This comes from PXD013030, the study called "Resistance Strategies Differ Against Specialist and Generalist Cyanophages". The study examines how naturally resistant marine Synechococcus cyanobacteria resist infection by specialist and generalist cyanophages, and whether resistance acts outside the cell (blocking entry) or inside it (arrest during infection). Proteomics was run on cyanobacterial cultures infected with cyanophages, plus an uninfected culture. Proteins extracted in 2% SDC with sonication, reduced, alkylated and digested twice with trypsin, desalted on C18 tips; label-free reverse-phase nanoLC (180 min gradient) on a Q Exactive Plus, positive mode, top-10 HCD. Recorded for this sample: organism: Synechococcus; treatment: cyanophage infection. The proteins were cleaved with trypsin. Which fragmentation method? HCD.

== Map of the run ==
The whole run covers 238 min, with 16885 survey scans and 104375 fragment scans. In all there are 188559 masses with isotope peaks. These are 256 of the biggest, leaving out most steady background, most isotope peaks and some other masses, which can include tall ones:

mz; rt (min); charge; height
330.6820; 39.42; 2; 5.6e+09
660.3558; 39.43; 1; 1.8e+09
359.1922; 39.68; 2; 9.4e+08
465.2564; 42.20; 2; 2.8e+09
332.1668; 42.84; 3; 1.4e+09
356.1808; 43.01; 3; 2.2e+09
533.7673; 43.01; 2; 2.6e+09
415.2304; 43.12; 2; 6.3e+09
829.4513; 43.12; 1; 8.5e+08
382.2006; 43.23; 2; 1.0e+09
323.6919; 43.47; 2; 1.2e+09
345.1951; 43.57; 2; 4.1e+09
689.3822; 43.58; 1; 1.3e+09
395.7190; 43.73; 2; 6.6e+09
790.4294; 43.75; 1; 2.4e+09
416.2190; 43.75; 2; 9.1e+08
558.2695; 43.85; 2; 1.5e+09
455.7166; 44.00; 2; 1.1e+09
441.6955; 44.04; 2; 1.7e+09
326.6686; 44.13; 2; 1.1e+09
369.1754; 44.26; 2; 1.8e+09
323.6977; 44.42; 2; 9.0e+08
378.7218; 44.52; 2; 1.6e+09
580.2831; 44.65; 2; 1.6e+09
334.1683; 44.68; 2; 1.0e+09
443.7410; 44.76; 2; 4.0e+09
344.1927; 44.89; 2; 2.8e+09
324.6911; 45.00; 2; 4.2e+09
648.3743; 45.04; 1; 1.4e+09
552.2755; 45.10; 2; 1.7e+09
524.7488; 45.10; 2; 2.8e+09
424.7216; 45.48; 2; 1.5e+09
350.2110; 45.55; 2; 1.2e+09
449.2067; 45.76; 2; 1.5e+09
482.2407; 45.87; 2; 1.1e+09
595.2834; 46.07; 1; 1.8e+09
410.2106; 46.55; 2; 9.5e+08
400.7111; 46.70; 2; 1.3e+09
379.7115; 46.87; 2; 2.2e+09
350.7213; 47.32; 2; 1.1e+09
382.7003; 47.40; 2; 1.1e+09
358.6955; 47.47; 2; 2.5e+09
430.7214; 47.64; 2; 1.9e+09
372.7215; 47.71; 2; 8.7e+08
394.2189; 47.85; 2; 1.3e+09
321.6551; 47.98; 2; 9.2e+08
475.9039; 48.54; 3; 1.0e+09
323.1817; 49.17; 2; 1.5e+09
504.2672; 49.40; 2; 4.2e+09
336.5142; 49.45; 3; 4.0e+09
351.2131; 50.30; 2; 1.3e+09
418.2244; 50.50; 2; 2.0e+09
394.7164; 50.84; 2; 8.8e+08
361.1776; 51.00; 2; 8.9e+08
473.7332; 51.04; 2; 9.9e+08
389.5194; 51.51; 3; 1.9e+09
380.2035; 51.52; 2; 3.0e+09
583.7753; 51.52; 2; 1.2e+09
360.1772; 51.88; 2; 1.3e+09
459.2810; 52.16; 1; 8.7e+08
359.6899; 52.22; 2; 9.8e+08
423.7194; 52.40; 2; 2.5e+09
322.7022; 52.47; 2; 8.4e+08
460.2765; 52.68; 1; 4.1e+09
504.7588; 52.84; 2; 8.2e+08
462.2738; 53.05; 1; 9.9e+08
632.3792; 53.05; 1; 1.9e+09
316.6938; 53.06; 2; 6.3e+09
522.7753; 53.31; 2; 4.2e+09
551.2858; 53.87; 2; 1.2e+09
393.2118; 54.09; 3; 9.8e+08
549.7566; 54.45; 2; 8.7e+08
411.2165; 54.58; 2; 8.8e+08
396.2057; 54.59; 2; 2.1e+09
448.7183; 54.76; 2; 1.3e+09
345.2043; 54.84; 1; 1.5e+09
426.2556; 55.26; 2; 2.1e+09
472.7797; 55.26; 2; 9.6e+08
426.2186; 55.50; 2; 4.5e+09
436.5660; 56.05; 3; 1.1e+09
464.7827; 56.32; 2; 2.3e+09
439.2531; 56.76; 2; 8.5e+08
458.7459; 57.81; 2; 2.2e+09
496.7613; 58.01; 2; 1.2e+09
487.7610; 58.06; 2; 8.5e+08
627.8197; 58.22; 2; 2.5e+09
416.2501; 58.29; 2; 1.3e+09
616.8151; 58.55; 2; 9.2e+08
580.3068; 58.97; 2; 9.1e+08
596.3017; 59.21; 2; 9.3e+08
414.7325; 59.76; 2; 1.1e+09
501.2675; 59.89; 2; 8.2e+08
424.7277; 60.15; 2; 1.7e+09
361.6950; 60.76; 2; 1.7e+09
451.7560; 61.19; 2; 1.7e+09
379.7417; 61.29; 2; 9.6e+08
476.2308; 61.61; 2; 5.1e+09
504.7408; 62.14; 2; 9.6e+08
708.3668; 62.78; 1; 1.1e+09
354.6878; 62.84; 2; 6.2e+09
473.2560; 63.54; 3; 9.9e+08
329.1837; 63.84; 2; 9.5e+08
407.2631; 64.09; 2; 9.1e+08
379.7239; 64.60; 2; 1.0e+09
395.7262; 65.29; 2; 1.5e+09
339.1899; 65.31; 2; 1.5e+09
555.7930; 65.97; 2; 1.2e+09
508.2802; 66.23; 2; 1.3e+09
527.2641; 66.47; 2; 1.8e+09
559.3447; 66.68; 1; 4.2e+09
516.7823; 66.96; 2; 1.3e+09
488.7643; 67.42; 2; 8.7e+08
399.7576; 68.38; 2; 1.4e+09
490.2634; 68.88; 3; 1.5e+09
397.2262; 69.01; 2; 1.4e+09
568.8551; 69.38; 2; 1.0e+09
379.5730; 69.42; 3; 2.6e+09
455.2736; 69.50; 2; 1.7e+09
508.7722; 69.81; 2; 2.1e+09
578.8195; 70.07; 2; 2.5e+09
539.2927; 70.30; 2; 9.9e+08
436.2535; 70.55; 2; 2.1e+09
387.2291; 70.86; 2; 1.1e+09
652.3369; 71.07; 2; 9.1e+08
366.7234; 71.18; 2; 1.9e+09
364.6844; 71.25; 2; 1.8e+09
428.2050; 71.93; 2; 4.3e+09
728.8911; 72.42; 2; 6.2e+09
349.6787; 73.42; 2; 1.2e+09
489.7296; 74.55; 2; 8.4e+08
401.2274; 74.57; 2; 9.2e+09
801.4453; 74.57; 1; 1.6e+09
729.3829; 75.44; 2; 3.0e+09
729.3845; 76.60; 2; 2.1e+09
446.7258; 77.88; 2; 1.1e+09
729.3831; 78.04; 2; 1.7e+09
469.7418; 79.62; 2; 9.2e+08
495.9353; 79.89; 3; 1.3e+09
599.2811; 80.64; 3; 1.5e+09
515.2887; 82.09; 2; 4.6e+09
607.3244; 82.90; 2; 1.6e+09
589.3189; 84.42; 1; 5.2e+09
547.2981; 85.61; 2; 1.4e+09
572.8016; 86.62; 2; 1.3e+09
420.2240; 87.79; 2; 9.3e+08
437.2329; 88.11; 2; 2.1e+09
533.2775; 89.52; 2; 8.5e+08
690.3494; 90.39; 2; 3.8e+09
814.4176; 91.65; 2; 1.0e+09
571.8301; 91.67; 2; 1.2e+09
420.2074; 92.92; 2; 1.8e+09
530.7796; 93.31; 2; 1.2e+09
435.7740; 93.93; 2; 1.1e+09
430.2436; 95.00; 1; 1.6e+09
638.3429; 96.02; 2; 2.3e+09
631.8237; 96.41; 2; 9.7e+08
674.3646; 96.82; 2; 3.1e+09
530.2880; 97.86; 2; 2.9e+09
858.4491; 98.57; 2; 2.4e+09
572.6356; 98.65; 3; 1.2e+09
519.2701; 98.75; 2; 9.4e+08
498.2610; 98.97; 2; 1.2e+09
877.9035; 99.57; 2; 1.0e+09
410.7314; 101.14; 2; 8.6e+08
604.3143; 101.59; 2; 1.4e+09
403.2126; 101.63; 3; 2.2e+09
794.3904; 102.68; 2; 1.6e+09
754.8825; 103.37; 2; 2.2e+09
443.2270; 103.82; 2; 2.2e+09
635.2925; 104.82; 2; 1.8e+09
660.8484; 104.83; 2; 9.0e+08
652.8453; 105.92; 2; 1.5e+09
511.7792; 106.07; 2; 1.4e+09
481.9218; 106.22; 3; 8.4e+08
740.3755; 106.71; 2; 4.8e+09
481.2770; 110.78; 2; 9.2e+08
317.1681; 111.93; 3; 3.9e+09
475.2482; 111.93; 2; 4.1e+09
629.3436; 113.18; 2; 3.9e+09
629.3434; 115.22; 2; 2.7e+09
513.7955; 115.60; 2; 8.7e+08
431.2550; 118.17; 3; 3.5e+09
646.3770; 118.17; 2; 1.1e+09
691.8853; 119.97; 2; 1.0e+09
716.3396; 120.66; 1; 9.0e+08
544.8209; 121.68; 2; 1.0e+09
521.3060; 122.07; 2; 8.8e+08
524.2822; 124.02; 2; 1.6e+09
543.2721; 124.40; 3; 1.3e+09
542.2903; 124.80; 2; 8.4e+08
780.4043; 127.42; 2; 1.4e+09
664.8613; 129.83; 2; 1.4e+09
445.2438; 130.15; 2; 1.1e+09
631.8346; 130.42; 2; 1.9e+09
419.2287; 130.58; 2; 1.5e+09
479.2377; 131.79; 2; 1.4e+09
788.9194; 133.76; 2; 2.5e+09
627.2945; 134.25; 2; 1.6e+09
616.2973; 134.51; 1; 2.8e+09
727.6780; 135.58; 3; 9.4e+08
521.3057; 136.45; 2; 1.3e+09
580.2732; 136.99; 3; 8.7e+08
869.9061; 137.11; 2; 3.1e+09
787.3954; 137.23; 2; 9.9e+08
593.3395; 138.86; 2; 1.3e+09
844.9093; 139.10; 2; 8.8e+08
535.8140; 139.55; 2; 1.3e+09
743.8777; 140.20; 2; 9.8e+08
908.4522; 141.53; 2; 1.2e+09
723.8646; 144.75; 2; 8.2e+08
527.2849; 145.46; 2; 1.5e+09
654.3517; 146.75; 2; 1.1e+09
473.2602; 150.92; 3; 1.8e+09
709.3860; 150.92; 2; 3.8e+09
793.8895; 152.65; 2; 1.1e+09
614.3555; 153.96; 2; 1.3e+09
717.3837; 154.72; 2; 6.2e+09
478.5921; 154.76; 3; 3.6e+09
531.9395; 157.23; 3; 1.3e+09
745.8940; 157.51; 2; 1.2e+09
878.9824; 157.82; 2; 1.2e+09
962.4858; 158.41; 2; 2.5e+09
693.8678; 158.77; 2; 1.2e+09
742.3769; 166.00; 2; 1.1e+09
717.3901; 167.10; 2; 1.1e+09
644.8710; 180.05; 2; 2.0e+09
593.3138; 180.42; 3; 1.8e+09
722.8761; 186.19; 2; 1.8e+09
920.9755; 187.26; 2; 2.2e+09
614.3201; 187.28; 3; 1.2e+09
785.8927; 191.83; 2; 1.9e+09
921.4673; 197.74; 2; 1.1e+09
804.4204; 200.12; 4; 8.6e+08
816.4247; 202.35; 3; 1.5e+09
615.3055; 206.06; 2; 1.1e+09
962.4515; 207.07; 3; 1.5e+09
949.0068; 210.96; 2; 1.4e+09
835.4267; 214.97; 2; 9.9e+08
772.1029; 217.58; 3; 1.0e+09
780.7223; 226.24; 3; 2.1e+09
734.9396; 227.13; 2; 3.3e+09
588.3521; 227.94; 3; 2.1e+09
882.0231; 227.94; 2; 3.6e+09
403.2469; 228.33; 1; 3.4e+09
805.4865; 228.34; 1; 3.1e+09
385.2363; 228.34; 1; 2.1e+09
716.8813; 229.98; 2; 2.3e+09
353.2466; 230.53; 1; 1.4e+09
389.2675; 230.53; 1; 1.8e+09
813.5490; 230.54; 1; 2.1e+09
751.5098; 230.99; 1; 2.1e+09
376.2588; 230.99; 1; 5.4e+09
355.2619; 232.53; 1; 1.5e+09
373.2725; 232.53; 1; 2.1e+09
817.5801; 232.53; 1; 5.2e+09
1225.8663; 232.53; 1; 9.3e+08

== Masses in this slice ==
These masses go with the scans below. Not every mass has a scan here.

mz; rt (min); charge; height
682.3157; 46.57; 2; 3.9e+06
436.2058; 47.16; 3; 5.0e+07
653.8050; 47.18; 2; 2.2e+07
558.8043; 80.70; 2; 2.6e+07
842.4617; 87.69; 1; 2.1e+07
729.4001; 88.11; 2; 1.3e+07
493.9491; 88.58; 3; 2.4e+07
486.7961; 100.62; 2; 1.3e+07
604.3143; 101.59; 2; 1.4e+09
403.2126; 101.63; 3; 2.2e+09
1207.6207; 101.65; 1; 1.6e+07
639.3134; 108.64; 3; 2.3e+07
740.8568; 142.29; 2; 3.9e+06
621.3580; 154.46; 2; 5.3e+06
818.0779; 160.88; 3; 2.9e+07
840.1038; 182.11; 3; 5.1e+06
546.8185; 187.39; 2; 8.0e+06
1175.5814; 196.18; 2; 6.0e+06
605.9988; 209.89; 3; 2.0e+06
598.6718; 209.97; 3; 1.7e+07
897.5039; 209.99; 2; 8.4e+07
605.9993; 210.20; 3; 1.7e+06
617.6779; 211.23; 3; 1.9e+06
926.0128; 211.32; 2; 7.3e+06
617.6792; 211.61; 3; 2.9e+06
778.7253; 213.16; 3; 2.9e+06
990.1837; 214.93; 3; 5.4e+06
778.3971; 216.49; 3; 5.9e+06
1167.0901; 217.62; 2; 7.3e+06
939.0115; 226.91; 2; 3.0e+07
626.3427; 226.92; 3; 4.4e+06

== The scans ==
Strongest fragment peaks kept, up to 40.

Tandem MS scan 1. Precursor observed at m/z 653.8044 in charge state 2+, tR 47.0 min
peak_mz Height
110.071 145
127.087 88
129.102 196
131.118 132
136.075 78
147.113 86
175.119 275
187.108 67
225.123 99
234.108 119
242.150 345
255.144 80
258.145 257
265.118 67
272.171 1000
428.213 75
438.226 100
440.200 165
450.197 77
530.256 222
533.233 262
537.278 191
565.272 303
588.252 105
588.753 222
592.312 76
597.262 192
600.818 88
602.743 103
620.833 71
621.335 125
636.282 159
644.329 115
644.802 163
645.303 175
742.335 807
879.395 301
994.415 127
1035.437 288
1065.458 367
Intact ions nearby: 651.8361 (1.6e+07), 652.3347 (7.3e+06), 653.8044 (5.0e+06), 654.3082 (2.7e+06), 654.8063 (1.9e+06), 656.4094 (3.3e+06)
Annotation:
110.071  imm(H)
175.119  y1
225.123  b2-NH3
242.150  b2
255.144  y2-NH3
272.171  y2
428.213  b4
440.200  y7²⁺
530.256  y4
533.233  y9²⁺
537.278  a5
565.272  b5
588.252  y10-H2O²⁺
588.753  y10-NH3²⁺
597.262  y10²⁺
644.802  precursor-H2O²⁺
645.303  precursor-H2O²⁺ iso1
742.335  y6
879.395  y7
994.415  y8
1035.437  b9
1065.458  y9
Candidates, best first:
#1 IQADHPDEEPR - near certain, 99%

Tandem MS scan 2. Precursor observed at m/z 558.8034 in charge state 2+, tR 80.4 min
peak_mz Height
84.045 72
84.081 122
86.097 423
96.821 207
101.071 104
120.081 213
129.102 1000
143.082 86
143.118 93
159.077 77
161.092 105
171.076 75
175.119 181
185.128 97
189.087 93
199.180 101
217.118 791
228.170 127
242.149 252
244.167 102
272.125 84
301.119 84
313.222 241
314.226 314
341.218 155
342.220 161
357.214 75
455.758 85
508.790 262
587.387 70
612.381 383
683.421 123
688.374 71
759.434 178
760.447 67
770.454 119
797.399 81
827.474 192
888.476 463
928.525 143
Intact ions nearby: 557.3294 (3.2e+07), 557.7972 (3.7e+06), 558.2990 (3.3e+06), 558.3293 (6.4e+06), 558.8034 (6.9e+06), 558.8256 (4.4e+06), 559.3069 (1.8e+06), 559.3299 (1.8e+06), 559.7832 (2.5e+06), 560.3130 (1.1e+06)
Annotation:
86.097  imm(L/I)
161.092  a2
171.076  b2-H2O
175.119  y1
189.087  b2
272.125  b3-H2O
341.218  internal LNL
455.758  y9-H2O²⁺
612.381  y5
683.421  y6
770.454  y7
827.474  y8
928.525  y9
Candidates, best first:
#1 STTGSAPLNLR - near certain, 99%

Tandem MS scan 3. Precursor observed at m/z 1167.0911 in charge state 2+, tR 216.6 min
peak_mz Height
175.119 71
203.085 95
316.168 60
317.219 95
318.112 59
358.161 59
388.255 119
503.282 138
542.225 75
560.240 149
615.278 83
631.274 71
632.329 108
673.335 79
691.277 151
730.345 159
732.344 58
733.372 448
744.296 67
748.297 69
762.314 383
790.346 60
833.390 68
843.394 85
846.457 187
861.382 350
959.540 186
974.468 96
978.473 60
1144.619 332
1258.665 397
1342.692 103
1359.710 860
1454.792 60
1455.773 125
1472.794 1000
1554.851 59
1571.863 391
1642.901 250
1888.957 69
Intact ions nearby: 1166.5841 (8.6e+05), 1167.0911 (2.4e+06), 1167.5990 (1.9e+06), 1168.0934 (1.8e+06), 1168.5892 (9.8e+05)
Annotation:
203.085  b2
316.168  b3
317.219  y3
318.112  internal DMA
358.161  internal LED
388.255  y4
503.282  y5
542.225  b5-H2O
560.240  b5
632.329  y6
691.277  b6
733.372  y7
762.314  b7
833.390  a8
846.457  y8
861.382  b8
959.540  y9
974.468  b9
1144.619  y11
1258.665  y12
1342.692  y13-NH3
1359.710  y13
1454.792  y14-H2O
1455.773  y14-NH3
1472.794  y14
1571.863  y15
1642.901  y16
1888.957  y18
Candidates, best first:
#1 AMLEDMAVLTNGQLITEDAGLK - near certain, 99%

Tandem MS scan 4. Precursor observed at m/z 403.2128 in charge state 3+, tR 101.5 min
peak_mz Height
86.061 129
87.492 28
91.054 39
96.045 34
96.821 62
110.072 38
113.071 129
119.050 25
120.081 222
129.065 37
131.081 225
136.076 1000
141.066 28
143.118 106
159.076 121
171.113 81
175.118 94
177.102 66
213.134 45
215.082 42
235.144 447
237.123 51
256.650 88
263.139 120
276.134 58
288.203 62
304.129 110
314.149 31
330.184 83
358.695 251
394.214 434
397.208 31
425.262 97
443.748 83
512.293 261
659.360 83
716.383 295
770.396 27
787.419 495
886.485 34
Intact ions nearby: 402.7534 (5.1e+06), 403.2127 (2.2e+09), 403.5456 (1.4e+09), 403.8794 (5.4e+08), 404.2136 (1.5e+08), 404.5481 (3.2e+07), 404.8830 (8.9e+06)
Annotation:
110.072  imm(H)
120.081  imm(F)
129.065  internal AG
131.081  a2
136.076  imm(Y)
141.066  b2-H2O
143.118  internal VA-CO
159.076  b2
171.113  internal VA
175.118  y1
213.134  y3²⁺
235.144  internal YV-CO
256.650  y4²⁺
263.139  internal YV
276.134  internal AGF
288.203  y2
304.129  b3-H2O
330.184  y5²⁺
358.695  y6²⁺
394.214  y7²⁺
397.208  precursor-H2O³⁺
425.262  y3
443.748  y8²⁺
512.293  y4
659.360  y5
716.383  y6
770.396  y7-NH3
787.419  y7
886.485  y8
Candidates, best first:
#1 GTYVAGFSHLR - near certain, 99%

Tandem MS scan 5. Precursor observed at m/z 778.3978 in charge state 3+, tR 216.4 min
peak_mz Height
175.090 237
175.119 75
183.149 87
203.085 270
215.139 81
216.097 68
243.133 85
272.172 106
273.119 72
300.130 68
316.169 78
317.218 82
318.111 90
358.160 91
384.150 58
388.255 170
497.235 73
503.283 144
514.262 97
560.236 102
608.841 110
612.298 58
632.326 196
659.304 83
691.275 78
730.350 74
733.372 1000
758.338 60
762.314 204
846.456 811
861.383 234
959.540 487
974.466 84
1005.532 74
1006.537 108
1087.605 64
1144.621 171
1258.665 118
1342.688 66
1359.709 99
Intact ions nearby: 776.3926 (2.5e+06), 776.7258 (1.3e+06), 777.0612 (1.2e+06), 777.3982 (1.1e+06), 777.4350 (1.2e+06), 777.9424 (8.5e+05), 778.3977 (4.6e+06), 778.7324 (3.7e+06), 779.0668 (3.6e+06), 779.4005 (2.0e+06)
Same neutral mass as scan 3, in a different charge state and at about the same time. Recurring here: that scan's y5, y6, y7, y8, y9, y11, y12 and y13.
Annotation:
175.090  a2
203.085  b2
215.139  internal LT
216.097  internal TN
243.133  internal LE
273.119  internal TNG
300.130  internal NGQ
316.169  b3
317.218  y3
318.111  internal DMA
358.160  internal LED
388.255  y4
503.283  y5
560.236  b5
632.326  y6
691.275  b6
733.372  y7
762.314  b7
846.456  y8
861.383  b8
959.540  y9
974.466  b9
1087.605  y10
1144.621  y11
1258.665  y12
1342.688  y13-NH3
1359.709  y13
Candidates, best first:
#1 AMLEDMAVLTNGQLITEDAGLK - near certain, 99%

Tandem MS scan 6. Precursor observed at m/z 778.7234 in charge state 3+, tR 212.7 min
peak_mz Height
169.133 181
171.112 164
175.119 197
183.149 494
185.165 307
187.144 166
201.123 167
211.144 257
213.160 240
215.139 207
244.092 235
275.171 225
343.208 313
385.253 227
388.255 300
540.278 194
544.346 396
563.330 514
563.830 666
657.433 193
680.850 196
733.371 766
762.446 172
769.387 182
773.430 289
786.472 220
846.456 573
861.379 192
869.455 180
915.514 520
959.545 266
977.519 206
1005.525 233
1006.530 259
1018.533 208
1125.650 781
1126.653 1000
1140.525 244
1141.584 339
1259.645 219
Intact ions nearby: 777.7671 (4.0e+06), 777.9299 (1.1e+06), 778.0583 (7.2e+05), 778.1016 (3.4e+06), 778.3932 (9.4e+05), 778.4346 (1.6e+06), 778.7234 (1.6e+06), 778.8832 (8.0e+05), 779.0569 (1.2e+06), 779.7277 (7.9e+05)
Compared with scan 5, this peptide measures about 0.98 Da heavier. Recurring here: scan 5's b8, y4, y7, y8 and y9. Moved by the same mass: that scan's y12 to 1259.645.
Annotation:
388.255  y4
680.850  y13²⁺
733.371  y7
846.456  y8
861.379  b8
959.545  y9
1259.645  y12
Candidates, best first:
#1 AMLEDMAVLTN[+0.9840]GQLITEDAGLK - likely, 80%
#2 AMLEDMAVLTNGQ[+0.9840]LITEDAGLK - long shot, 5%

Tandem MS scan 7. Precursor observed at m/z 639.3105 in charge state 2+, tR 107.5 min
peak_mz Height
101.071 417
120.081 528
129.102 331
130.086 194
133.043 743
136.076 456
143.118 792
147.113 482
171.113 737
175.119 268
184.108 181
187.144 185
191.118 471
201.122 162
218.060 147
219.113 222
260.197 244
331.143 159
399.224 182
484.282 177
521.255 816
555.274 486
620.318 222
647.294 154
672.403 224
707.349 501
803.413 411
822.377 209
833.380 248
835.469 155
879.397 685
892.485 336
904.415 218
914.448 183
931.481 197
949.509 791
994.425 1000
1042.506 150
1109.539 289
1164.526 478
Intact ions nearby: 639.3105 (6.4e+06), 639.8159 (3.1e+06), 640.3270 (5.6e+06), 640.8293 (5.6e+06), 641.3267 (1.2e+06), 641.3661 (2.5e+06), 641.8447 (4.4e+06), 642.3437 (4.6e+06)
Annotation:
143.118  a2
171.113  b2
175.119  y1
399.224  b4
521.255  y4
620.318  y5
707.349  y6
822.377  y7
879.397  y8
994.425  y9
1164.526  y11
Candidates, best first:
#1 IGLDGDSVTMNR - near certain, 99%

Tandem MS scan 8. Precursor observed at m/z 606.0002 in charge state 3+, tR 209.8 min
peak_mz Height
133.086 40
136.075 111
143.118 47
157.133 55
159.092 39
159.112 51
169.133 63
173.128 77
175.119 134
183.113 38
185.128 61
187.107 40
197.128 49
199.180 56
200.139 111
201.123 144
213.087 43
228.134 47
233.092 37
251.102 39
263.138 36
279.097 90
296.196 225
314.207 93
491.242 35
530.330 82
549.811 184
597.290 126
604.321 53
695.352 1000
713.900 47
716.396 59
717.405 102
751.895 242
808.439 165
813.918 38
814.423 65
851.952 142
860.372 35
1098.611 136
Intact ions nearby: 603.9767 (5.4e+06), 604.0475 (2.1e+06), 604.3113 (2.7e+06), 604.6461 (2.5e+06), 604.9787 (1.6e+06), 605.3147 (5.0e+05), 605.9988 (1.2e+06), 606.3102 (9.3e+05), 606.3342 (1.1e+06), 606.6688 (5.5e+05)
Annotation:
169.133  internal PV-CO
173.128  a2
175.119  y1
183.113  b2-H2O
197.128  internal PV
201.123  b2
296.196  b3-H2O
314.207  b3
530.330  y4
597.290  y11²⁺
695.352  y13²⁺
716.396  y6
751.895  y14²⁺
808.439  y15²⁺
851.952  y16²⁺
Candidates, best first:
#1 LSILPVPDATAADLLER, carrying a sodium ion in place of a proton (+21.982 Da) at an undetermined site - very likely, 90%

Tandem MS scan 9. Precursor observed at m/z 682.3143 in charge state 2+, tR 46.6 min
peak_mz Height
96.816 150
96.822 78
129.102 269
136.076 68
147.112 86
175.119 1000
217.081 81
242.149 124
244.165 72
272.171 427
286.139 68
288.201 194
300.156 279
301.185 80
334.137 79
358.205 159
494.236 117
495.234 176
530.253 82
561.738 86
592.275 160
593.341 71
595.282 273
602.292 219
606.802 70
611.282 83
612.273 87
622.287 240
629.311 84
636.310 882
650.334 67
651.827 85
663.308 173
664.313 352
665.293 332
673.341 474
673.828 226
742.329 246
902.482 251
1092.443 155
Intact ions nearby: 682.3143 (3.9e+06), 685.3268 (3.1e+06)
Relative to scan 1, this peptide measures about 57.02 Da heavier. Shared peaks include that scan's b2, y1, y2, y4 and y6. Shifted by that mass, divided by the ion's charge: scan 1's b5 to 622.287, b9 to 1092.443, y9²⁺ to 561.738.
Annotation:
175.119  y1
242.149  b2
272.171  y2
530.253  y4
561.738  y9²⁺
622.287  b5
742.329  y6
1092.443  b9
Candidates, best first:
#1 IQADH[+57.0215]PDEEPR - toss-up, 55%
#2 IQAD[+57.0215]HPDEEPR - long shot, 10%

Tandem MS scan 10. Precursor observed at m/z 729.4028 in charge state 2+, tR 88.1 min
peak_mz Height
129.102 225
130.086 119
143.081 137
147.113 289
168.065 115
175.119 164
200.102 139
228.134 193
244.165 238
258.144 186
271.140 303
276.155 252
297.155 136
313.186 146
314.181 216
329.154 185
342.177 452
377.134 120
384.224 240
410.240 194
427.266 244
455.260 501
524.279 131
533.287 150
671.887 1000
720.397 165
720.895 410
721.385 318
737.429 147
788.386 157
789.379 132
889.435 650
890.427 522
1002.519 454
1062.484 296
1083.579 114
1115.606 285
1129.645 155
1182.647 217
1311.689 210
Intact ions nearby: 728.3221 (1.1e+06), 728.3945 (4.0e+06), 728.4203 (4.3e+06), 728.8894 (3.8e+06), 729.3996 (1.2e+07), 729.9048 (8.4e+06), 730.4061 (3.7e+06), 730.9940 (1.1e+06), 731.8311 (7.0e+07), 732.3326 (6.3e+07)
Annotation:
129.102  y1-H2O
130.086  y1-NH3
147.113  y1
258.144  y2-H2O
276.155  y2
329.154  b3
533.287  b11-H2O²⁺
671.887  y13²⁺
720.397  precursor-H2O²⁺
737.429  b7
1083.579  b11
1129.645  y11
1182.647  b12
1311.689  b13
Candidates, best first:
#1 N[+0.9840]GRPVLVGTTSVEK - very likely, 90%

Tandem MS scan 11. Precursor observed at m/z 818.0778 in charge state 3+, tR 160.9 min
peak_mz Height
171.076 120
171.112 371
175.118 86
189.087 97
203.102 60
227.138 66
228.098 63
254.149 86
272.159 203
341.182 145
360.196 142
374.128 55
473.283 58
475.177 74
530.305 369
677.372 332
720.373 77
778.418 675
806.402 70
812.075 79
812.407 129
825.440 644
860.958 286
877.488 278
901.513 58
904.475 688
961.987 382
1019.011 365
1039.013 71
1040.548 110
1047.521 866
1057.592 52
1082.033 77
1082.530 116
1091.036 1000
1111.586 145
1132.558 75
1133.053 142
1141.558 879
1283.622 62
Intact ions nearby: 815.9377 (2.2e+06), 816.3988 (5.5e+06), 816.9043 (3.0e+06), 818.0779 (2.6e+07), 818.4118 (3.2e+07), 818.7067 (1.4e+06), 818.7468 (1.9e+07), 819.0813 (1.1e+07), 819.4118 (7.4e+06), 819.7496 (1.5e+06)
Annotation:
171.076  internal TS-H2O
171.112  b2
175.118  y1
189.087  internal TS
254.149  b3-H2O
272.159  b3
341.182  b4-H2O
360.196  y3
374.128  internal SGND
473.283  y4
530.305  y5
677.372  y6
720.373  y13²⁺
778.418  y7
812.075  precursor-H2O³⁺
812.407  precursor-NH3³⁺
825.440  y15²⁺
860.958  y16²⁺
877.488  y8
904.475  y17²⁺
961.987  y18²⁺
1019.011  y19²⁺
1039.013  y20-NH3²⁺
1040.548  y9
1047.521  y20²⁺
1082.033  y21-H2O²⁺
1082.530  y21-NH3²⁺
1091.036  y21²⁺
1111.586  y10
1132.558  y22-H2O²⁺
1133.053  y22-NH3²⁺
1141.558  y22²⁺
Candidates, best first:
#1 GITSGNDSAPLRGDAYVTFGLGQR - near certain, 99%

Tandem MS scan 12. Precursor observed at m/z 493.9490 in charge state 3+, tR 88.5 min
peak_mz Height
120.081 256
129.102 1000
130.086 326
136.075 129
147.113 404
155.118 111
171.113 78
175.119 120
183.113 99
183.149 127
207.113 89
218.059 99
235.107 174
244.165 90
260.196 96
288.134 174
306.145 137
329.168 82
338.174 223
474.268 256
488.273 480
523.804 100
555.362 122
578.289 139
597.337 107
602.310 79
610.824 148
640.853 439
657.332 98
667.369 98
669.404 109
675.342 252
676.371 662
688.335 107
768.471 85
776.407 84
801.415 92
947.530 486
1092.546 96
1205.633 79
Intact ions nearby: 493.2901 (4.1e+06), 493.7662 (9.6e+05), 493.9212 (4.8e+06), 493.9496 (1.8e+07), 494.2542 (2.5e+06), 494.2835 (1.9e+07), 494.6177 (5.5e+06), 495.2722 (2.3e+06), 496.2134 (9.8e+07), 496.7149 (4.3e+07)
Annotation:
120.081  imm(F)
129.102  y1-H2O
130.086  y1-NH3
136.075  imm(Y)
147.113  y1
183.113  b2-NH3
207.113  internal SF-CO
235.107  internal SF
260.196  y2
288.134  internal ASF-H2O
306.145  internal ASF
474.268  y8²⁺
488.273  precursor-NH3³⁺
523.804  y9²⁺
597.337  y10²⁺
602.310  b11-NH3²⁺
610.824  b11²⁺
640.853  y11²⁺
667.369  b12²⁺
669.404  y6-H2O
676.371  y12²⁺
947.530  y8
Candidates, best first:
#1 KASFVPYREAALK - near certain, 99%

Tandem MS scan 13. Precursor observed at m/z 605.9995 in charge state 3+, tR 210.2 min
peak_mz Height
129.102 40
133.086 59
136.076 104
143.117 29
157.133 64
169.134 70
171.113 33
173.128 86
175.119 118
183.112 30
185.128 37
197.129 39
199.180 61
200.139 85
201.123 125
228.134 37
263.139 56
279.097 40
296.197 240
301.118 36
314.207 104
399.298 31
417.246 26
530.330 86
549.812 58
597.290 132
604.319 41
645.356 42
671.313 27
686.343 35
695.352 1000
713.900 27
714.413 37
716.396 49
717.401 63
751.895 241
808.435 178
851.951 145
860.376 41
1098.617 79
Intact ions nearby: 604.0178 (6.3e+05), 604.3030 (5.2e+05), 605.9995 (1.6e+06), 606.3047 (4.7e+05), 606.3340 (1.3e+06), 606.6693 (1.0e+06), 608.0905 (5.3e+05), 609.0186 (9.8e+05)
The same precursor as scan 8 and at about the same time. Recurring here: scan 8's y1, y4, y6, y11²⁺, y13²⁺, y14²⁺, y15²⁺ and y16²⁺.
Annotation:
169.134  internal PV-CO
173.128  a2
175.119  y1
183.112  b2-H2O
197.129  internal PV
201.123  b2
296.197  b3-H2O
314.207  b3
417.246  y3
530.330  y4
597.290  y11²⁺
645.356  y5
686.343  y13-H2O²⁺
695.352  y13²⁺
716.396  y6
751.895  y14²⁺
808.435  y15²⁺
851.951  y16²⁺
Candidates, best first:
#1 LSILPVPDATAADLLER with a sodium ion in place of a proton (+21.982 Da); the site is not settled - very likely, 90%

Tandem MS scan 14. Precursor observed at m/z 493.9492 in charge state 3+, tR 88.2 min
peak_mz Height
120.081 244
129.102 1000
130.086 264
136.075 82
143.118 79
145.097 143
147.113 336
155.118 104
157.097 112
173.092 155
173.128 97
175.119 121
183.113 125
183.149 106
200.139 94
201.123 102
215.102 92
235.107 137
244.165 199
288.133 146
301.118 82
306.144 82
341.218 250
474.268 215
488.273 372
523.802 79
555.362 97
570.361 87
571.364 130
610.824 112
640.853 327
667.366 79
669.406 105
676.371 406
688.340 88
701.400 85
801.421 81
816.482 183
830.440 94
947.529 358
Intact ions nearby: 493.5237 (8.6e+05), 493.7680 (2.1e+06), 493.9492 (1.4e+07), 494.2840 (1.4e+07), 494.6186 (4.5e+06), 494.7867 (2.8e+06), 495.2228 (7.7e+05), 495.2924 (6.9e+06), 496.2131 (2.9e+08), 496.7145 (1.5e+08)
Same precursor as scan 12 and at about the same time. Shared peaks include scan 12's b11²⁺, b12²⁺, y1, y8, y8²⁺, y9²⁺, y11²⁺ and y12²⁺.
Annotation:
120.081  imm(F)
129.102  y1-H2O
130.086  y1-NH3
136.075  imm(Y)
147.113  y1
183.113  b2-NH3
200.139  b2
235.107  internal SF
288.133  internal ASF-H2O
306.144  internal ASF
474.268  y8²⁺
488.273  precursor-NH3³⁺
523.802  y9²⁺
610.824  b11²⁺
640.853  y11²⁺
667.366  b12²⁺
669.406  y6-H2O
676.371  y12²⁺
688.340  internal PYREAA
947.529  y8
Candidates, best first:
#1 KASFVPYREAALK - near certain, 99%

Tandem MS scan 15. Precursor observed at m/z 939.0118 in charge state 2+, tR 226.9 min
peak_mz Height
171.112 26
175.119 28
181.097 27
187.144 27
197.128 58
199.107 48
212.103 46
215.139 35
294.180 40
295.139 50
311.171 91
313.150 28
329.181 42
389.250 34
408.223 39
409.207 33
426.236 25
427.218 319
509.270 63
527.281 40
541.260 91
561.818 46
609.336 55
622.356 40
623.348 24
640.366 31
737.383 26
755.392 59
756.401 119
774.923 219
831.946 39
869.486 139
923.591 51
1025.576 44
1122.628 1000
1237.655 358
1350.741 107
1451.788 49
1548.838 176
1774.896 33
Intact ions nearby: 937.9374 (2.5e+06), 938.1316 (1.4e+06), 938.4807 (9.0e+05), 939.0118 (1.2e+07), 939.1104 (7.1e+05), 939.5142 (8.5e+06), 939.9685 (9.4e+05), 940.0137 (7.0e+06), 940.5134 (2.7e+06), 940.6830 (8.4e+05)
Annotation:
171.112  internal PT-CO
175.119  y1
181.097  internal PT-H2O
187.144  a2
197.128  b2-H2O
199.107  internal PT
212.103  internal NP
215.139  b2
295.139  internal TNP-H2O
311.171  b3-H2O
313.150  internal TNP
329.181  b3
389.250  y3
408.223  b4-H2O
409.207  b4-NH3
426.236  b4
427.218  internal PTLD
509.270  b5-H2O
527.281  b5
561.818  y10²⁺
609.336  y5
622.356  b6-H2O
640.366  b6
737.383  b7-H2O
755.392  b7
756.401  y6
774.923  y14²⁺
831.946  y15²⁺
869.486  y7
1025.576  y9
1122.628  y10
1237.655  y11
1350.741  y12
1451.788  y13
1548.838  y14
Candidates, best first:
#1 ITNPTLDPGVIFGYLTR - near certain, 99%

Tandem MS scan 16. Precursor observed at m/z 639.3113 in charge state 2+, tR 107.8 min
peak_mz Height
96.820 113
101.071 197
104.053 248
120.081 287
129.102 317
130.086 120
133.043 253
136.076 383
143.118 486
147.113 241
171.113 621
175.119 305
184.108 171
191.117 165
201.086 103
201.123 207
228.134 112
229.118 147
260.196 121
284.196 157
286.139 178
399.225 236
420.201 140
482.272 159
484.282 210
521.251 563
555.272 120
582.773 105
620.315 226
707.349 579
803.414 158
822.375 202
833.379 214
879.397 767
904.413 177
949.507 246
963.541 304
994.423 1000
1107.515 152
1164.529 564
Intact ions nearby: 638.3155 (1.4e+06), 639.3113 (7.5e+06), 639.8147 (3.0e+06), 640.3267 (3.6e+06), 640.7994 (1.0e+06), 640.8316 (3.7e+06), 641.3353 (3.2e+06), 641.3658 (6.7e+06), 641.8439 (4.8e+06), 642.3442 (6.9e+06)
Same precursor as scan 7 and at about the same time. Recurring here: that scan's y1, y4, y5, y6, y7, y8, y9 and y11.
Annotation:
104.053  imm(M)
143.118  a2
171.113  b2
175.119  y1
201.123  internal VT
229.118  internal LD
284.196  b3
286.139  internal GLD
399.225  b4
420.201  y3
521.251  y4
582.773  y11²⁺
620.315  y5
707.349  y6
822.375  y7
879.397  y8
994.423  y9
1107.515  y10
1164.529  y11
Candidates, best first:
#1 IGLDGDSVTMNR - near certain, 99%

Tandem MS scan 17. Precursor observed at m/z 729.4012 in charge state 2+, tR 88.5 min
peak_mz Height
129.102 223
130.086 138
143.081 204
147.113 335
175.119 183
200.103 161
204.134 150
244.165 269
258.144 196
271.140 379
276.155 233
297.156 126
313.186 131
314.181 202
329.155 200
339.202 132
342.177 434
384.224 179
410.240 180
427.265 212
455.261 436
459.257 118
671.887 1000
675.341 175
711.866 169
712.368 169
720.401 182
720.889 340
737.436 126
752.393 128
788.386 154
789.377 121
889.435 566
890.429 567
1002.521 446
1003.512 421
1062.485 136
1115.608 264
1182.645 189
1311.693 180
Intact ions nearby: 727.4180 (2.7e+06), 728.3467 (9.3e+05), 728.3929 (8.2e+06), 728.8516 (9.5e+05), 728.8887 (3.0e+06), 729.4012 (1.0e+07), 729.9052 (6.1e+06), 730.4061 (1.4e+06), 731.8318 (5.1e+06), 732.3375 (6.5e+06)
The same precursor as scan 10 and at about the same time. Shared peaks include scan 10's b3, b7, b12, b13, y1, y2 and y13²⁺.
Annotation:
129.102  y1-H2O
130.086  y1-NH3
147.113  y1
258.144  y2-H2O
276.155  y2
329.155  b3
671.887  y13²⁺
720.401  precursor-H2O²⁺
720.889  precursor-NH3²⁺
737.436  b7
1182.645  b12
1311.693  b13
Candidates, best first:
#1 N[+0.9840]GRPVLVGTTSVEK - very likely, 85%

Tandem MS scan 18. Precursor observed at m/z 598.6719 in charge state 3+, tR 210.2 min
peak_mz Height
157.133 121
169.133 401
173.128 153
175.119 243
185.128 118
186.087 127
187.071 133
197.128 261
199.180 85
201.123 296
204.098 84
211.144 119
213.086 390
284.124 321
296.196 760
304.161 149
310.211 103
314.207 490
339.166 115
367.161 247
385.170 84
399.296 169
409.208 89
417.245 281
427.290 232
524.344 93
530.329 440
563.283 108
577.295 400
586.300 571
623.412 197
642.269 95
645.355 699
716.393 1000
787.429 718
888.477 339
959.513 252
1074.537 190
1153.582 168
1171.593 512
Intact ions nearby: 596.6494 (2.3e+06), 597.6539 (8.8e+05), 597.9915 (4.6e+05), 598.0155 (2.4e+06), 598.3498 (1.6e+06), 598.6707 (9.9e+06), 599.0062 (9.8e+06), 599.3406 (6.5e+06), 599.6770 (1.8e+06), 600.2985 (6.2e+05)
Compared with scan 13, the neutral mass is about 21.98 Da lighter. The peaks in common include that scan's b2, b3, y1, y3, y4, y5 and y6. Moved by the same mass, divided by the ion's charge: that scan's y11²⁺ to 586.300.
Annotation:
169.133  internal PV-CO
173.128  a2
175.119  y1
187.071  internal DA
197.128  internal PV
201.123  b2
211.144  internal LP
213.086  internal PD
284.124  internal PDA
296.196  b3-H2O
304.161  y2
310.211  internal LPV
314.207  b3
385.170  internal PDAT
399.296  a4
409.208  internal PVPD
417.245  y3
427.290  b4
524.344  b5
530.329  y4
577.295  y11-H2O²⁺
586.300  y11²⁺
623.412  b6
645.355  y5
716.393  y6
787.429  y7
888.477  y8
959.513  y9
1074.537  y10
1153.582  y11-H2O
1171.593  y11
Candidates, best first:
#1 LSILPVPDATAADLLER - near certain, 99%

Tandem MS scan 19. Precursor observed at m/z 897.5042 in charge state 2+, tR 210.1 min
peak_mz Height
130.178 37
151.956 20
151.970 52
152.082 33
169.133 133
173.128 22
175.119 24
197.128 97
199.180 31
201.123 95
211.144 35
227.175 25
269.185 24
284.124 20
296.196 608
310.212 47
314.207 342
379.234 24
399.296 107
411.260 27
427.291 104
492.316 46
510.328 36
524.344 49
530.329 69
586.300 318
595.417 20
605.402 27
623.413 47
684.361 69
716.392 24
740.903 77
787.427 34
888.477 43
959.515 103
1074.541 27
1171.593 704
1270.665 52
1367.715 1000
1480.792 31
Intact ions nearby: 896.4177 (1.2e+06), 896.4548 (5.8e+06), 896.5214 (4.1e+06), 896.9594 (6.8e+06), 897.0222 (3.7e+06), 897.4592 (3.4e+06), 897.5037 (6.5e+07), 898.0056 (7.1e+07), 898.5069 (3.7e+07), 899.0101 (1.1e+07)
Same neutral mass as scan 18, at another charge and at about the same time. Shared peaks include scan 18's y4, y6, y7, y8, y9, y10, y11 and y11²⁺.
Annotation:
169.133  internal PV-CO
173.128  a2
175.119  y1
197.128  internal PV
199.180  internal IL-CO
201.123  b2
211.144  internal LP
227.175  internal IL
284.124  internal PDA
296.196  b3-H2O
310.212  internal LPV
314.207  b3
399.296  a4
411.260  internal SILP
427.291  b4
524.344  b5
530.329  y4
586.300  y11²⁺
595.417  a6
605.402  b6-H2O
623.413  b6
684.361  y13²⁺
716.392  y6
740.903  y14²⁺
787.427  y7
888.477  y8
959.515  y9
1074.541  y10
1171.593  y11
1270.665  y12
1367.715  y13
1480.792  y14
Candidates, best first:
#1 LSILPVPDATAADLLER - near certain, 99%

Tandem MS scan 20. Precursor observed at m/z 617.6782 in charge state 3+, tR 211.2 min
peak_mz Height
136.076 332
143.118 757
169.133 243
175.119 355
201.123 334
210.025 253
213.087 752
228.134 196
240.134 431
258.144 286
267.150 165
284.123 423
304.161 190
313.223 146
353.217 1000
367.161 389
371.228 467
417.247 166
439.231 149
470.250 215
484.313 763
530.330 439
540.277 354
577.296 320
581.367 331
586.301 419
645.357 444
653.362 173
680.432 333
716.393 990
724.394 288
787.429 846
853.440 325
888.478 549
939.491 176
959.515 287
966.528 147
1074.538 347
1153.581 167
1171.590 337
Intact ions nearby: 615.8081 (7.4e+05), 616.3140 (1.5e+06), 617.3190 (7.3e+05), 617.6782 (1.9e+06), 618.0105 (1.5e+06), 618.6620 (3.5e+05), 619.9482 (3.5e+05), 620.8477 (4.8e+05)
Compared with scan 18, the neutral mass is about 57.02 Da heavier. Shared peaks include scan 18's y5, y6, y7, y8, y9, y10, y11 and y11²⁺. Shifted by that mass: that scan's b2 to 258.144, b3 to 371.228, b4 to 484.313, b5 to 581.367, b6 to 680.432.
Annotation:
143.118  a1
175.119  y1
201.123  internal SI
213.087  internal PD
240.134  b2-H2O
258.144  b2
284.123  internal PDA
304.161  y2
353.217  b3-H2O
371.228  b3
417.247  y3
484.313  b4
530.330  y4
577.296  y11-H2O²⁺
581.367  b5
586.301  y11²⁺
645.357  y5
680.432  b6
716.393  y6
787.429  y7
888.478  y8
959.515  y9
1074.538  y10
1153.581  y11-H2O
1171.590  y11
Candidates, best first:
#1 [+57.0215]-LSILPVPDATAADLLER - likely, 70%

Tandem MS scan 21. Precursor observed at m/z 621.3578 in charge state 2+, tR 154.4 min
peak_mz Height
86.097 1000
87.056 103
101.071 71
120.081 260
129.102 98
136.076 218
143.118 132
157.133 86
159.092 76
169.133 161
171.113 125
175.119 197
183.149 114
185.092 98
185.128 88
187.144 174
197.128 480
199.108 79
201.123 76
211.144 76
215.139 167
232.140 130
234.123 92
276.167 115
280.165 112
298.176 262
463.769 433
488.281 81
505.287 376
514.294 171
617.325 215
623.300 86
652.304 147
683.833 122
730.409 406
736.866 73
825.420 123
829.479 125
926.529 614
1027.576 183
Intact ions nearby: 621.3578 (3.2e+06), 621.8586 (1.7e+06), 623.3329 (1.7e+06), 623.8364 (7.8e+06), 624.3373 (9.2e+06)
Annotation:
86.097  imm(L/I)
157.133  internal AL-CO
171.113  internal TP-CO
175.119  y1
185.128  internal AL
187.144  a2
197.128  b2-H2O
199.108  internal TP
215.139  b2
298.176  b3-H2O
463.769  y8²⁺
488.281  y4
505.287  y9-H2O²⁺
514.294  y9²⁺
617.325  y5
730.409  y6
829.479  y7
926.529  y8
1027.576  y9
Candidates, best first:
#1 ITTPVIEALER - near certain, 99%

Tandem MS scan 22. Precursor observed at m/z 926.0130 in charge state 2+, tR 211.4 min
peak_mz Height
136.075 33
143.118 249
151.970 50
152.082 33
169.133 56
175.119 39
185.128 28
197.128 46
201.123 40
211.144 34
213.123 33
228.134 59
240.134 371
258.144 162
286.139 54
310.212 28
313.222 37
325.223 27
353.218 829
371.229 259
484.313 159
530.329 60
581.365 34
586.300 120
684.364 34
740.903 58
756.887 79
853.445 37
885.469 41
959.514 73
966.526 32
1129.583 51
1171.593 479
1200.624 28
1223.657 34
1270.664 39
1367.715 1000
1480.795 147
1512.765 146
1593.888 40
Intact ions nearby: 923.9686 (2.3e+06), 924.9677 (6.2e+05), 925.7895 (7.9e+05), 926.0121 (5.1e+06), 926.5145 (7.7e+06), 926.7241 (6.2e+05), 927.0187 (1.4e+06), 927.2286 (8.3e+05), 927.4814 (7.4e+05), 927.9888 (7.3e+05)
Relative to scan 18, the neutral mass is about 57.02 Da heavier. Shared peaks include that scan's y1, y4, y9, y11 and y11²⁺. Moved by the same mass: that scan's b2 to 258.144, b3 to 371.229, b4 to 484.313, b5 to 581.365.
Annotation:
143.118  a1
169.133  internal PV-CO
175.119  y1
197.128  internal PV
201.123  internal SI
211.144  internal LP
240.134  b2-H2O
258.144  b2
310.212  internal LPV
353.218  b3-H2O
371.229  b3
484.313  b4
530.329  y4
581.365  b5
586.300  y11²⁺
684.364  y13²⁺
740.903  y14²⁺
959.514  y9
1171.593  y11
1270.664  y12
1367.715  y13
1480.795  y14
1593.888  y15
Candidates, best first:
#1 [+57.0215]-LSILPVPDATAADLLER - likely, 70%

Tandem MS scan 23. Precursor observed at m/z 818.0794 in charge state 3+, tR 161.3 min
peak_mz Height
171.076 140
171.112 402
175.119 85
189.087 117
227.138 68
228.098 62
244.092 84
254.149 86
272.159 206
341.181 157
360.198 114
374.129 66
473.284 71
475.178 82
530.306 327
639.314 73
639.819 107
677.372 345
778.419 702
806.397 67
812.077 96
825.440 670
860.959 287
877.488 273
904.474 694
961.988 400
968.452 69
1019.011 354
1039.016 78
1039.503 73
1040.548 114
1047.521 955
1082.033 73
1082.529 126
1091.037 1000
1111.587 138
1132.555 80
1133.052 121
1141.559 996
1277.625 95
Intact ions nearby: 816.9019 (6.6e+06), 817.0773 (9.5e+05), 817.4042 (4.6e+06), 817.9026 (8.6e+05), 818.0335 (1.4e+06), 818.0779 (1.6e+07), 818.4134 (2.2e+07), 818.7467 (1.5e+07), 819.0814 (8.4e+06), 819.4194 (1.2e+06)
Same precursor as scan 11 and at about the same time. Recurring here: that scan's y15²⁺, y16²⁺, y17²⁺, y18²⁺, y19²⁺, y20²⁺, y21²⁺ and y22²⁺.
Annotation:
171.076  internal TS-H2O
171.112  b2
175.119  y1
189.087  internal TS
244.092  internal GDA
254.149  b3-H2O
272.159  b3
341.181  b4-H2O
360.198  y3
374.129  internal SGND
473.284  y4
530.306  y5
677.372  y6
778.419  y7
812.077  precursor-H2O³⁺
825.440  y15²⁺
860.959  y16²⁺
877.488  y8
904.474  y17²⁺
961.988  y18²⁺
1019.011  y19²⁺
1039.016  y20-NH3²⁺
1040.548  y9
1047.521  y20²⁺
1082.033  y21-H2O²⁺
1082.529  y21-NH3²⁺
1091.037  y21²⁺
1111.587  y10
1132.555  y22-H2O²⁺
1133.052  y22-NH3²⁺
1141.559  y22²⁺
Candidates, best first:
#1 GITSGNDSAPLRGDAYVTFGLGQR - near certain, 99%

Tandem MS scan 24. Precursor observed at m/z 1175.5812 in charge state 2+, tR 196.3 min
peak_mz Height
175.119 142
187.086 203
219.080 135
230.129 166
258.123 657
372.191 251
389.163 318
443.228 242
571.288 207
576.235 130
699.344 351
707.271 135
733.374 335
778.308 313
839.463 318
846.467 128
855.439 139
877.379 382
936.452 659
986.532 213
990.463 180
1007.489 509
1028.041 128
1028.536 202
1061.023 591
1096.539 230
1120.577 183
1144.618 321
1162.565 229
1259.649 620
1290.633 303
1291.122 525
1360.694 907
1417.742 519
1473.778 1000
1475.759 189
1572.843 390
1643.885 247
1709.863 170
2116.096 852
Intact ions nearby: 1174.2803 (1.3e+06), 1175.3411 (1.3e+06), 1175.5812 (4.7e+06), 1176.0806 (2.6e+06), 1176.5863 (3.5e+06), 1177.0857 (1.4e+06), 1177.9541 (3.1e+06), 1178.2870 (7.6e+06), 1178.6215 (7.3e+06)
Annotation:
219.080  b2
576.235  b5
707.271  b6
733.374  y7
778.308  b7
877.379  b8
990.463  b9
1144.618  y11
1259.649  y12
1360.694  y13
1473.778  y14
1572.843  y15
1643.885  y16
Candidates, best first:
#1 AM[+15.9949]LEDMAVLTN[+0.9840]GQLITEDAGLK - very likely, 90%

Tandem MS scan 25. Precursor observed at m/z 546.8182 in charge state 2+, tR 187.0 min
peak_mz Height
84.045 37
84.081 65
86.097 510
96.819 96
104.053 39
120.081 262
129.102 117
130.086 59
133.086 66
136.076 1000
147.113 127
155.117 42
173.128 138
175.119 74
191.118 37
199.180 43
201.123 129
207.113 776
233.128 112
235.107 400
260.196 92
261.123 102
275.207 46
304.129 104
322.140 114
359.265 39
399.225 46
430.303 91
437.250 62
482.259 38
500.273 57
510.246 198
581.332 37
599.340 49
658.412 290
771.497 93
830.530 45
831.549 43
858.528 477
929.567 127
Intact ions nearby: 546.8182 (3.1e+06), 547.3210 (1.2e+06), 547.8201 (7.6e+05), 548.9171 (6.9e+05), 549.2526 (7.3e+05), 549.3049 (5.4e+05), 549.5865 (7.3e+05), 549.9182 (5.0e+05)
Annotation:
84.081  imm(K-NH3)
86.097  imm(L/I)
129.102  y1-H2O
130.086  y1-NH3
136.076  imm(Y)
147.113  y1
173.128  internal SI-CO
201.123  internal SI
207.113  a2
235.107  b2
260.196  y2
304.129  b3-H2O
322.140  b3
359.265  y3
399.225  internal LDAV
430.303  y4
658.412  y6
771.497  y7
858.528  y8
929.567  y9
Candidates, best first:
#1 YASILDAVLK - near certain, 99%

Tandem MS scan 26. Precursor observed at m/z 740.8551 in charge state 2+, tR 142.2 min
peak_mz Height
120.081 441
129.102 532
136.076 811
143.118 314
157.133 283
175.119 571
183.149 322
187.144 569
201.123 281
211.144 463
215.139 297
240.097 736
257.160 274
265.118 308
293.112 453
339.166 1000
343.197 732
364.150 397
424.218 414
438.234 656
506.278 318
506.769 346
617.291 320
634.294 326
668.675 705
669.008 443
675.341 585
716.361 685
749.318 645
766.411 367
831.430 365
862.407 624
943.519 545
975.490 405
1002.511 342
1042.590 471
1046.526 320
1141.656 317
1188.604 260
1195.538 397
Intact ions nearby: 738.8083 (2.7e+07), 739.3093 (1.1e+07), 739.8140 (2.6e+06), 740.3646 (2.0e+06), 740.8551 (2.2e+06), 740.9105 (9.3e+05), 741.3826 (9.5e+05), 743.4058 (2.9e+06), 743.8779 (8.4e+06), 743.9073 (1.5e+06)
Annotation:
136.076  imm(Y)
175.119  y1
265.118  a2
293.112  b2
364.150  b3
634.294  y5
749.318  y6
862.407  y7
975.490  y8
1046.526  y9
1188.604  y11
Candidates, best first:
#1 YEAAALLN[+0.9840]AC[+57.0215]LDR - near certain, 99%

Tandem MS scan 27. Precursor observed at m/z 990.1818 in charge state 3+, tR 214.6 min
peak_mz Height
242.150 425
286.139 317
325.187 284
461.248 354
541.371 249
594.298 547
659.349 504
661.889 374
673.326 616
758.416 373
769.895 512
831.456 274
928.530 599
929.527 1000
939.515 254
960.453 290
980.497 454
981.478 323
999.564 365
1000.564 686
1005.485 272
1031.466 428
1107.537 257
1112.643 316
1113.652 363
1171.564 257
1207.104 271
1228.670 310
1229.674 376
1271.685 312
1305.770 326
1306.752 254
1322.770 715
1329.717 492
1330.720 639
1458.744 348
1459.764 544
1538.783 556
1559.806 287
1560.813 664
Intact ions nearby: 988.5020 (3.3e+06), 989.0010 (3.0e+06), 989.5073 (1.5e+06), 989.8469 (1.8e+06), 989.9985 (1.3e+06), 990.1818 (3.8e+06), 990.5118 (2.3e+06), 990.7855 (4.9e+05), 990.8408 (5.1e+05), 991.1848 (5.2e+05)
Annotation:
242.150  b2
461.248  y8-H2O²⁺
939.515  y8
1171.564  y23²⁺
1207.104  y24²⁺
Candidates, best first:
#1 LQAQLAEAASAGSQLAAMEVSSHALVQER at M+2 - toss-up, 55%
#2 TTTVTGIEMFKKSLDEGMAGDNAGLLLR - long shot, 15%

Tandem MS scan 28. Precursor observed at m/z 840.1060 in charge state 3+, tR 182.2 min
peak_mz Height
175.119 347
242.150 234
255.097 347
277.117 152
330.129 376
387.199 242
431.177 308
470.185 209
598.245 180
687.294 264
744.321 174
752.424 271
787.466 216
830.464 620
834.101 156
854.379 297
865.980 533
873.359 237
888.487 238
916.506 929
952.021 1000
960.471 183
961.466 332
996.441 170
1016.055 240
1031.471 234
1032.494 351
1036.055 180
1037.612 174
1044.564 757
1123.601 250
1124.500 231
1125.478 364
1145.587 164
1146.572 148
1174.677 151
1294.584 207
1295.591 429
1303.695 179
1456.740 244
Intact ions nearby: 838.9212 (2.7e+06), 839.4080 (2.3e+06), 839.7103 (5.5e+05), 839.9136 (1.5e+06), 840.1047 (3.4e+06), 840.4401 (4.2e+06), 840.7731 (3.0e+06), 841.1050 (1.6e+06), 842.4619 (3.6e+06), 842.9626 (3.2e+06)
Annotation:
175.119  y1
255.097  b2-H2O
330.129  b3
431.177  b4
470.185  b5-H2O
598.245  b6-H2O
687.294  b7
752.424  y13²⁺
787.466  y7
830.464  y15²⁺
834.101  precursor-H2O³⁺
865.980  y16²⁺
916.506  y17²⁺
952.021  y18²⁺
1016.055  y19²⁺
1036.055  y20-NH3²⁺
1037.612  y9
1044.564  y20²⁺
1123.601  y22²⁺
1174.677  y10
Candidates, best first:
#1 [+42.0106]-TEGTGQATAGVTVEHHLLAEVVTR - very likely, 90%

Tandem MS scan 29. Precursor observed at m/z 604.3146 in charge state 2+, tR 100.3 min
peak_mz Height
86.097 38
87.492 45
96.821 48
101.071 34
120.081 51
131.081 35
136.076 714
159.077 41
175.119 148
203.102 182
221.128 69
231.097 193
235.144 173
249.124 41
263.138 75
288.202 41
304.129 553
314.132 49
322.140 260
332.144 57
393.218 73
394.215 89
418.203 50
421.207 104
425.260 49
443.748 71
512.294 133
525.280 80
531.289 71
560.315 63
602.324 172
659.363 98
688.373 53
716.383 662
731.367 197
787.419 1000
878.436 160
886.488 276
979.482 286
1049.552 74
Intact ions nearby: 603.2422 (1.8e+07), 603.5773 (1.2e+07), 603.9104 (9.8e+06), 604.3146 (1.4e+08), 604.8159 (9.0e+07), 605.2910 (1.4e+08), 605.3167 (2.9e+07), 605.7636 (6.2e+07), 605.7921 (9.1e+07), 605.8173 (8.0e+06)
Same neutral mass as scan 4, in a different charge state. Recurring here: scan 4's y3, y4, y5, y6, y7, y7²⁺, y8 and y8²⁺.
Annotation:
86.097  imm(L/I)
120.081  imm(F)
131.081  a2
136.076  imm(Y)
159.077  b2
175.119  y1
235.144  internal YV-CO
263.138  internal YV
288.202  y2
304.129  b3-H2O
322.140  b3
394.215  y7²⁺
421.207  b4
425.260  y3
443.748  y8²⁺
512.294  y4
525.280  y9²⁺
659.363  y5
716.383  y6
787.419  y7
886.488  y8
1049.552  y9
Candidates, best first:
#1 GTYVAGFSHLR - near certain, 99%

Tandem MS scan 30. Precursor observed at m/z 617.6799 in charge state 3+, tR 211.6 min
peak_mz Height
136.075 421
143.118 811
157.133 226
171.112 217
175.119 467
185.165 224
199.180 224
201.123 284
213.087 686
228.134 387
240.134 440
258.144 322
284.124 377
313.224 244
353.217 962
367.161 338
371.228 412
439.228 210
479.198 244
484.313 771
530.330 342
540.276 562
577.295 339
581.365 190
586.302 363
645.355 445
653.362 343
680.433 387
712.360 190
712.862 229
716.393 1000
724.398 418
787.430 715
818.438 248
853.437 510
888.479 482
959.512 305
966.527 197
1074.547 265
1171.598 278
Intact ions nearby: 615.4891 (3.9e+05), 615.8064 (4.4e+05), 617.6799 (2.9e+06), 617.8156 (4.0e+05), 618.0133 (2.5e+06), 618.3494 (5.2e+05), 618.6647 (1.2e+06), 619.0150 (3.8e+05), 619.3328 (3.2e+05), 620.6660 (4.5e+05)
Against scan 18, the neutral mass is about 57.02 Da heavier. Recurring here: scan 18's y5, y6, y7, y8, y9, y10, y11 and y11²⁺. Moved by the same mass: scan 18's b2 to 258.144, b3 to 371.228, b4 to 484.313, b5 to 581.365, b6 to 680.433.
Annotation:
143.118  a1
171.112  b1
175.119  y1
201.123  internal SI
213.087  internal PD
240.134  b2-H2O
258.144  b2
284.124  internal PDA
353.217  b3-H2O
371.228  b3
484.313  b4
530.330  y4
577.295  y11-H2O²⁺
581.365  b5
586.302  y11²⁺
645.355  y5
680.433  b6
716.393  y6
787.430  y7
888.479  y8
959.512  y9
1074.547  y10
1171.598  y11
Candidates, best first:
#1 [+57.0215]-LSILPVPDATAADLLER - very likely, 90%

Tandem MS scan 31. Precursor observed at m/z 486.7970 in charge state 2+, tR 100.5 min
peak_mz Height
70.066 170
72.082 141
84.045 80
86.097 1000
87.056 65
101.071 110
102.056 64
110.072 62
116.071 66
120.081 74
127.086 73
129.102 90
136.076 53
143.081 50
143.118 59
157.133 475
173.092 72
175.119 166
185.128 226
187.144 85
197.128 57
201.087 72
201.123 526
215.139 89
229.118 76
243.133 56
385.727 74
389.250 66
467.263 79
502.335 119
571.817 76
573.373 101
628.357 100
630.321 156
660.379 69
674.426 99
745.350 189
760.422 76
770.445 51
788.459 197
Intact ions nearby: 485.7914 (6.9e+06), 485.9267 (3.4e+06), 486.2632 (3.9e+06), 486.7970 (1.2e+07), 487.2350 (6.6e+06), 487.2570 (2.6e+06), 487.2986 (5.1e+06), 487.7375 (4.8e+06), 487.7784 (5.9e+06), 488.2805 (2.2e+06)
Annotation:
86.097  imm(L/I)
87.056  imm(N)
157.133  a2
173.092  internal TA
175.119  y1
185.128  b2
187.144  internal IT-CO
197.128  internal IT-H2O
215.139  internal IT
385.727  y7-H2O²⁺
389.250  y3
502.335  y4
573.373  y5
770.445  y7-H2O
788.459  y7
Candidates, best first:
#1 ALNTAITIR - near certain, 99%

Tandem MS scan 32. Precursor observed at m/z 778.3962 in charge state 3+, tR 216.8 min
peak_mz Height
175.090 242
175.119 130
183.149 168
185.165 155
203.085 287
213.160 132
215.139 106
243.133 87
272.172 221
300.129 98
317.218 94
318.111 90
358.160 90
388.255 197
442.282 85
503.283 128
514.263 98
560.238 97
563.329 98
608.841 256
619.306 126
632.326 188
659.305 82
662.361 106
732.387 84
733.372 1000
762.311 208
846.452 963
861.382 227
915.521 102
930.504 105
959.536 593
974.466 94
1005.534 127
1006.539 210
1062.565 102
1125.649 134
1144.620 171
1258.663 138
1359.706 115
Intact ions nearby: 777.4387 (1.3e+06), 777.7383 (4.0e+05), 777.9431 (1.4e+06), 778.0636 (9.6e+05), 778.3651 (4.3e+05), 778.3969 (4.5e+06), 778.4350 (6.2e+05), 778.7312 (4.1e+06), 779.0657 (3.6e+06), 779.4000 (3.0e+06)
The same neutral mass as scan 3, at another charge and at about the same time. Shared peaks include that scan's y5, y6, y7, y8, y9, y11, y12 and y13.
Annotation:
175.090  a2
185.165  internal VL-CO
203.085  b2
213.160  internal VL
215.139  internal LT
243.133  internal LE
300.129  internal NGQ
317.218  y3
318.111  internal DMA
358.160  internal LED
388.255  y4
503.283  y5
560.238  b5
632.326  y6
733.372  y7
762.311  b7
846.452  y8
861.382  b8
959.536  y9
974.466  b9
1144.620  y11
1258.663  y12
1359.706  y13
Candidates, best first:
#1 AMLEDMAVLTNGQLITEDAGLK - near certain, 99%

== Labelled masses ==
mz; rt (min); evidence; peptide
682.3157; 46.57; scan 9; IQADH[+57.0215]PDEEPR (uncertain)
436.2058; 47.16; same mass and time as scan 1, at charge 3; IQADHPDEEPR
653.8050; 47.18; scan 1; IQADHPDEEPR
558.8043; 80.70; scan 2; STTGSAPLNLR
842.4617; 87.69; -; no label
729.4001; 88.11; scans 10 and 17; N[+0.9840]GRPVLVGTTSVEK
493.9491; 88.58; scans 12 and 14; KASFVPYREAALK
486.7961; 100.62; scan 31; ALNTAITIR
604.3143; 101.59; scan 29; GTYVAGFSHLR
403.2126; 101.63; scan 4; GTYVAGFSHLR
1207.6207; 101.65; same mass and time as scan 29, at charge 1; GTYVAGFSHLR
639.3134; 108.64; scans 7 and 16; IGLDGDSVTMNR
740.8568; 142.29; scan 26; YEAAALLN[+0.9840]AC[+57.0215]LDR
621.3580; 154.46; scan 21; ITTPVIEALER
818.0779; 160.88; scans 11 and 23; GITSGNDSAPLRGDAYVTFGLGQR
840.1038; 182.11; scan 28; [+42.0106]-TEGTGQATAGVTVEHHLLAEVVTR
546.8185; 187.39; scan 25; YASILDAVLK
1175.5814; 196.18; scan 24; AM[+15.9949]LEDMAVLTN[+0.9840]GQLITEDAGLK
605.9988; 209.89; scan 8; LSILPVPDATAADLLER plus a sodium ion in place of a proton (+21.982 Da), site not determined
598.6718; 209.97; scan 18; LSILPVPDATAADLLER
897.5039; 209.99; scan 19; LSILPVPDATAADLLER
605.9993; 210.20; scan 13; LSILPVPDATAADLLER plus a sodium ion in place of a proton (+21.982 Da), site not determined
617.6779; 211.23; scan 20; [+57.0215]-LSILPVPDATAADLLER (uncertain)
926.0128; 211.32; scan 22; [+57.0215]-LSILPVPDATAADLLER (uncertain)
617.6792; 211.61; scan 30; [+57.0215]-LSILPVPDATAADLLER
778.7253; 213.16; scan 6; AMLEDMAVLTN[+0.9840]GQLITEDAGLK (site uncertain)
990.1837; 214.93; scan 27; LQAQLAEAASAGSQLAAMEVSSHALVQER at M+2 (uncertain)
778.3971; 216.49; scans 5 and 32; AMLEDMAVLTNGQLITEDAGLK
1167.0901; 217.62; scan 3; AMLEDMAVLTNGQLITEDAGLK
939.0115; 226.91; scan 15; ITNPTLDPGVIFGYLTR
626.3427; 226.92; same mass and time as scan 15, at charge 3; ITNPTLDPGVIFGYLTR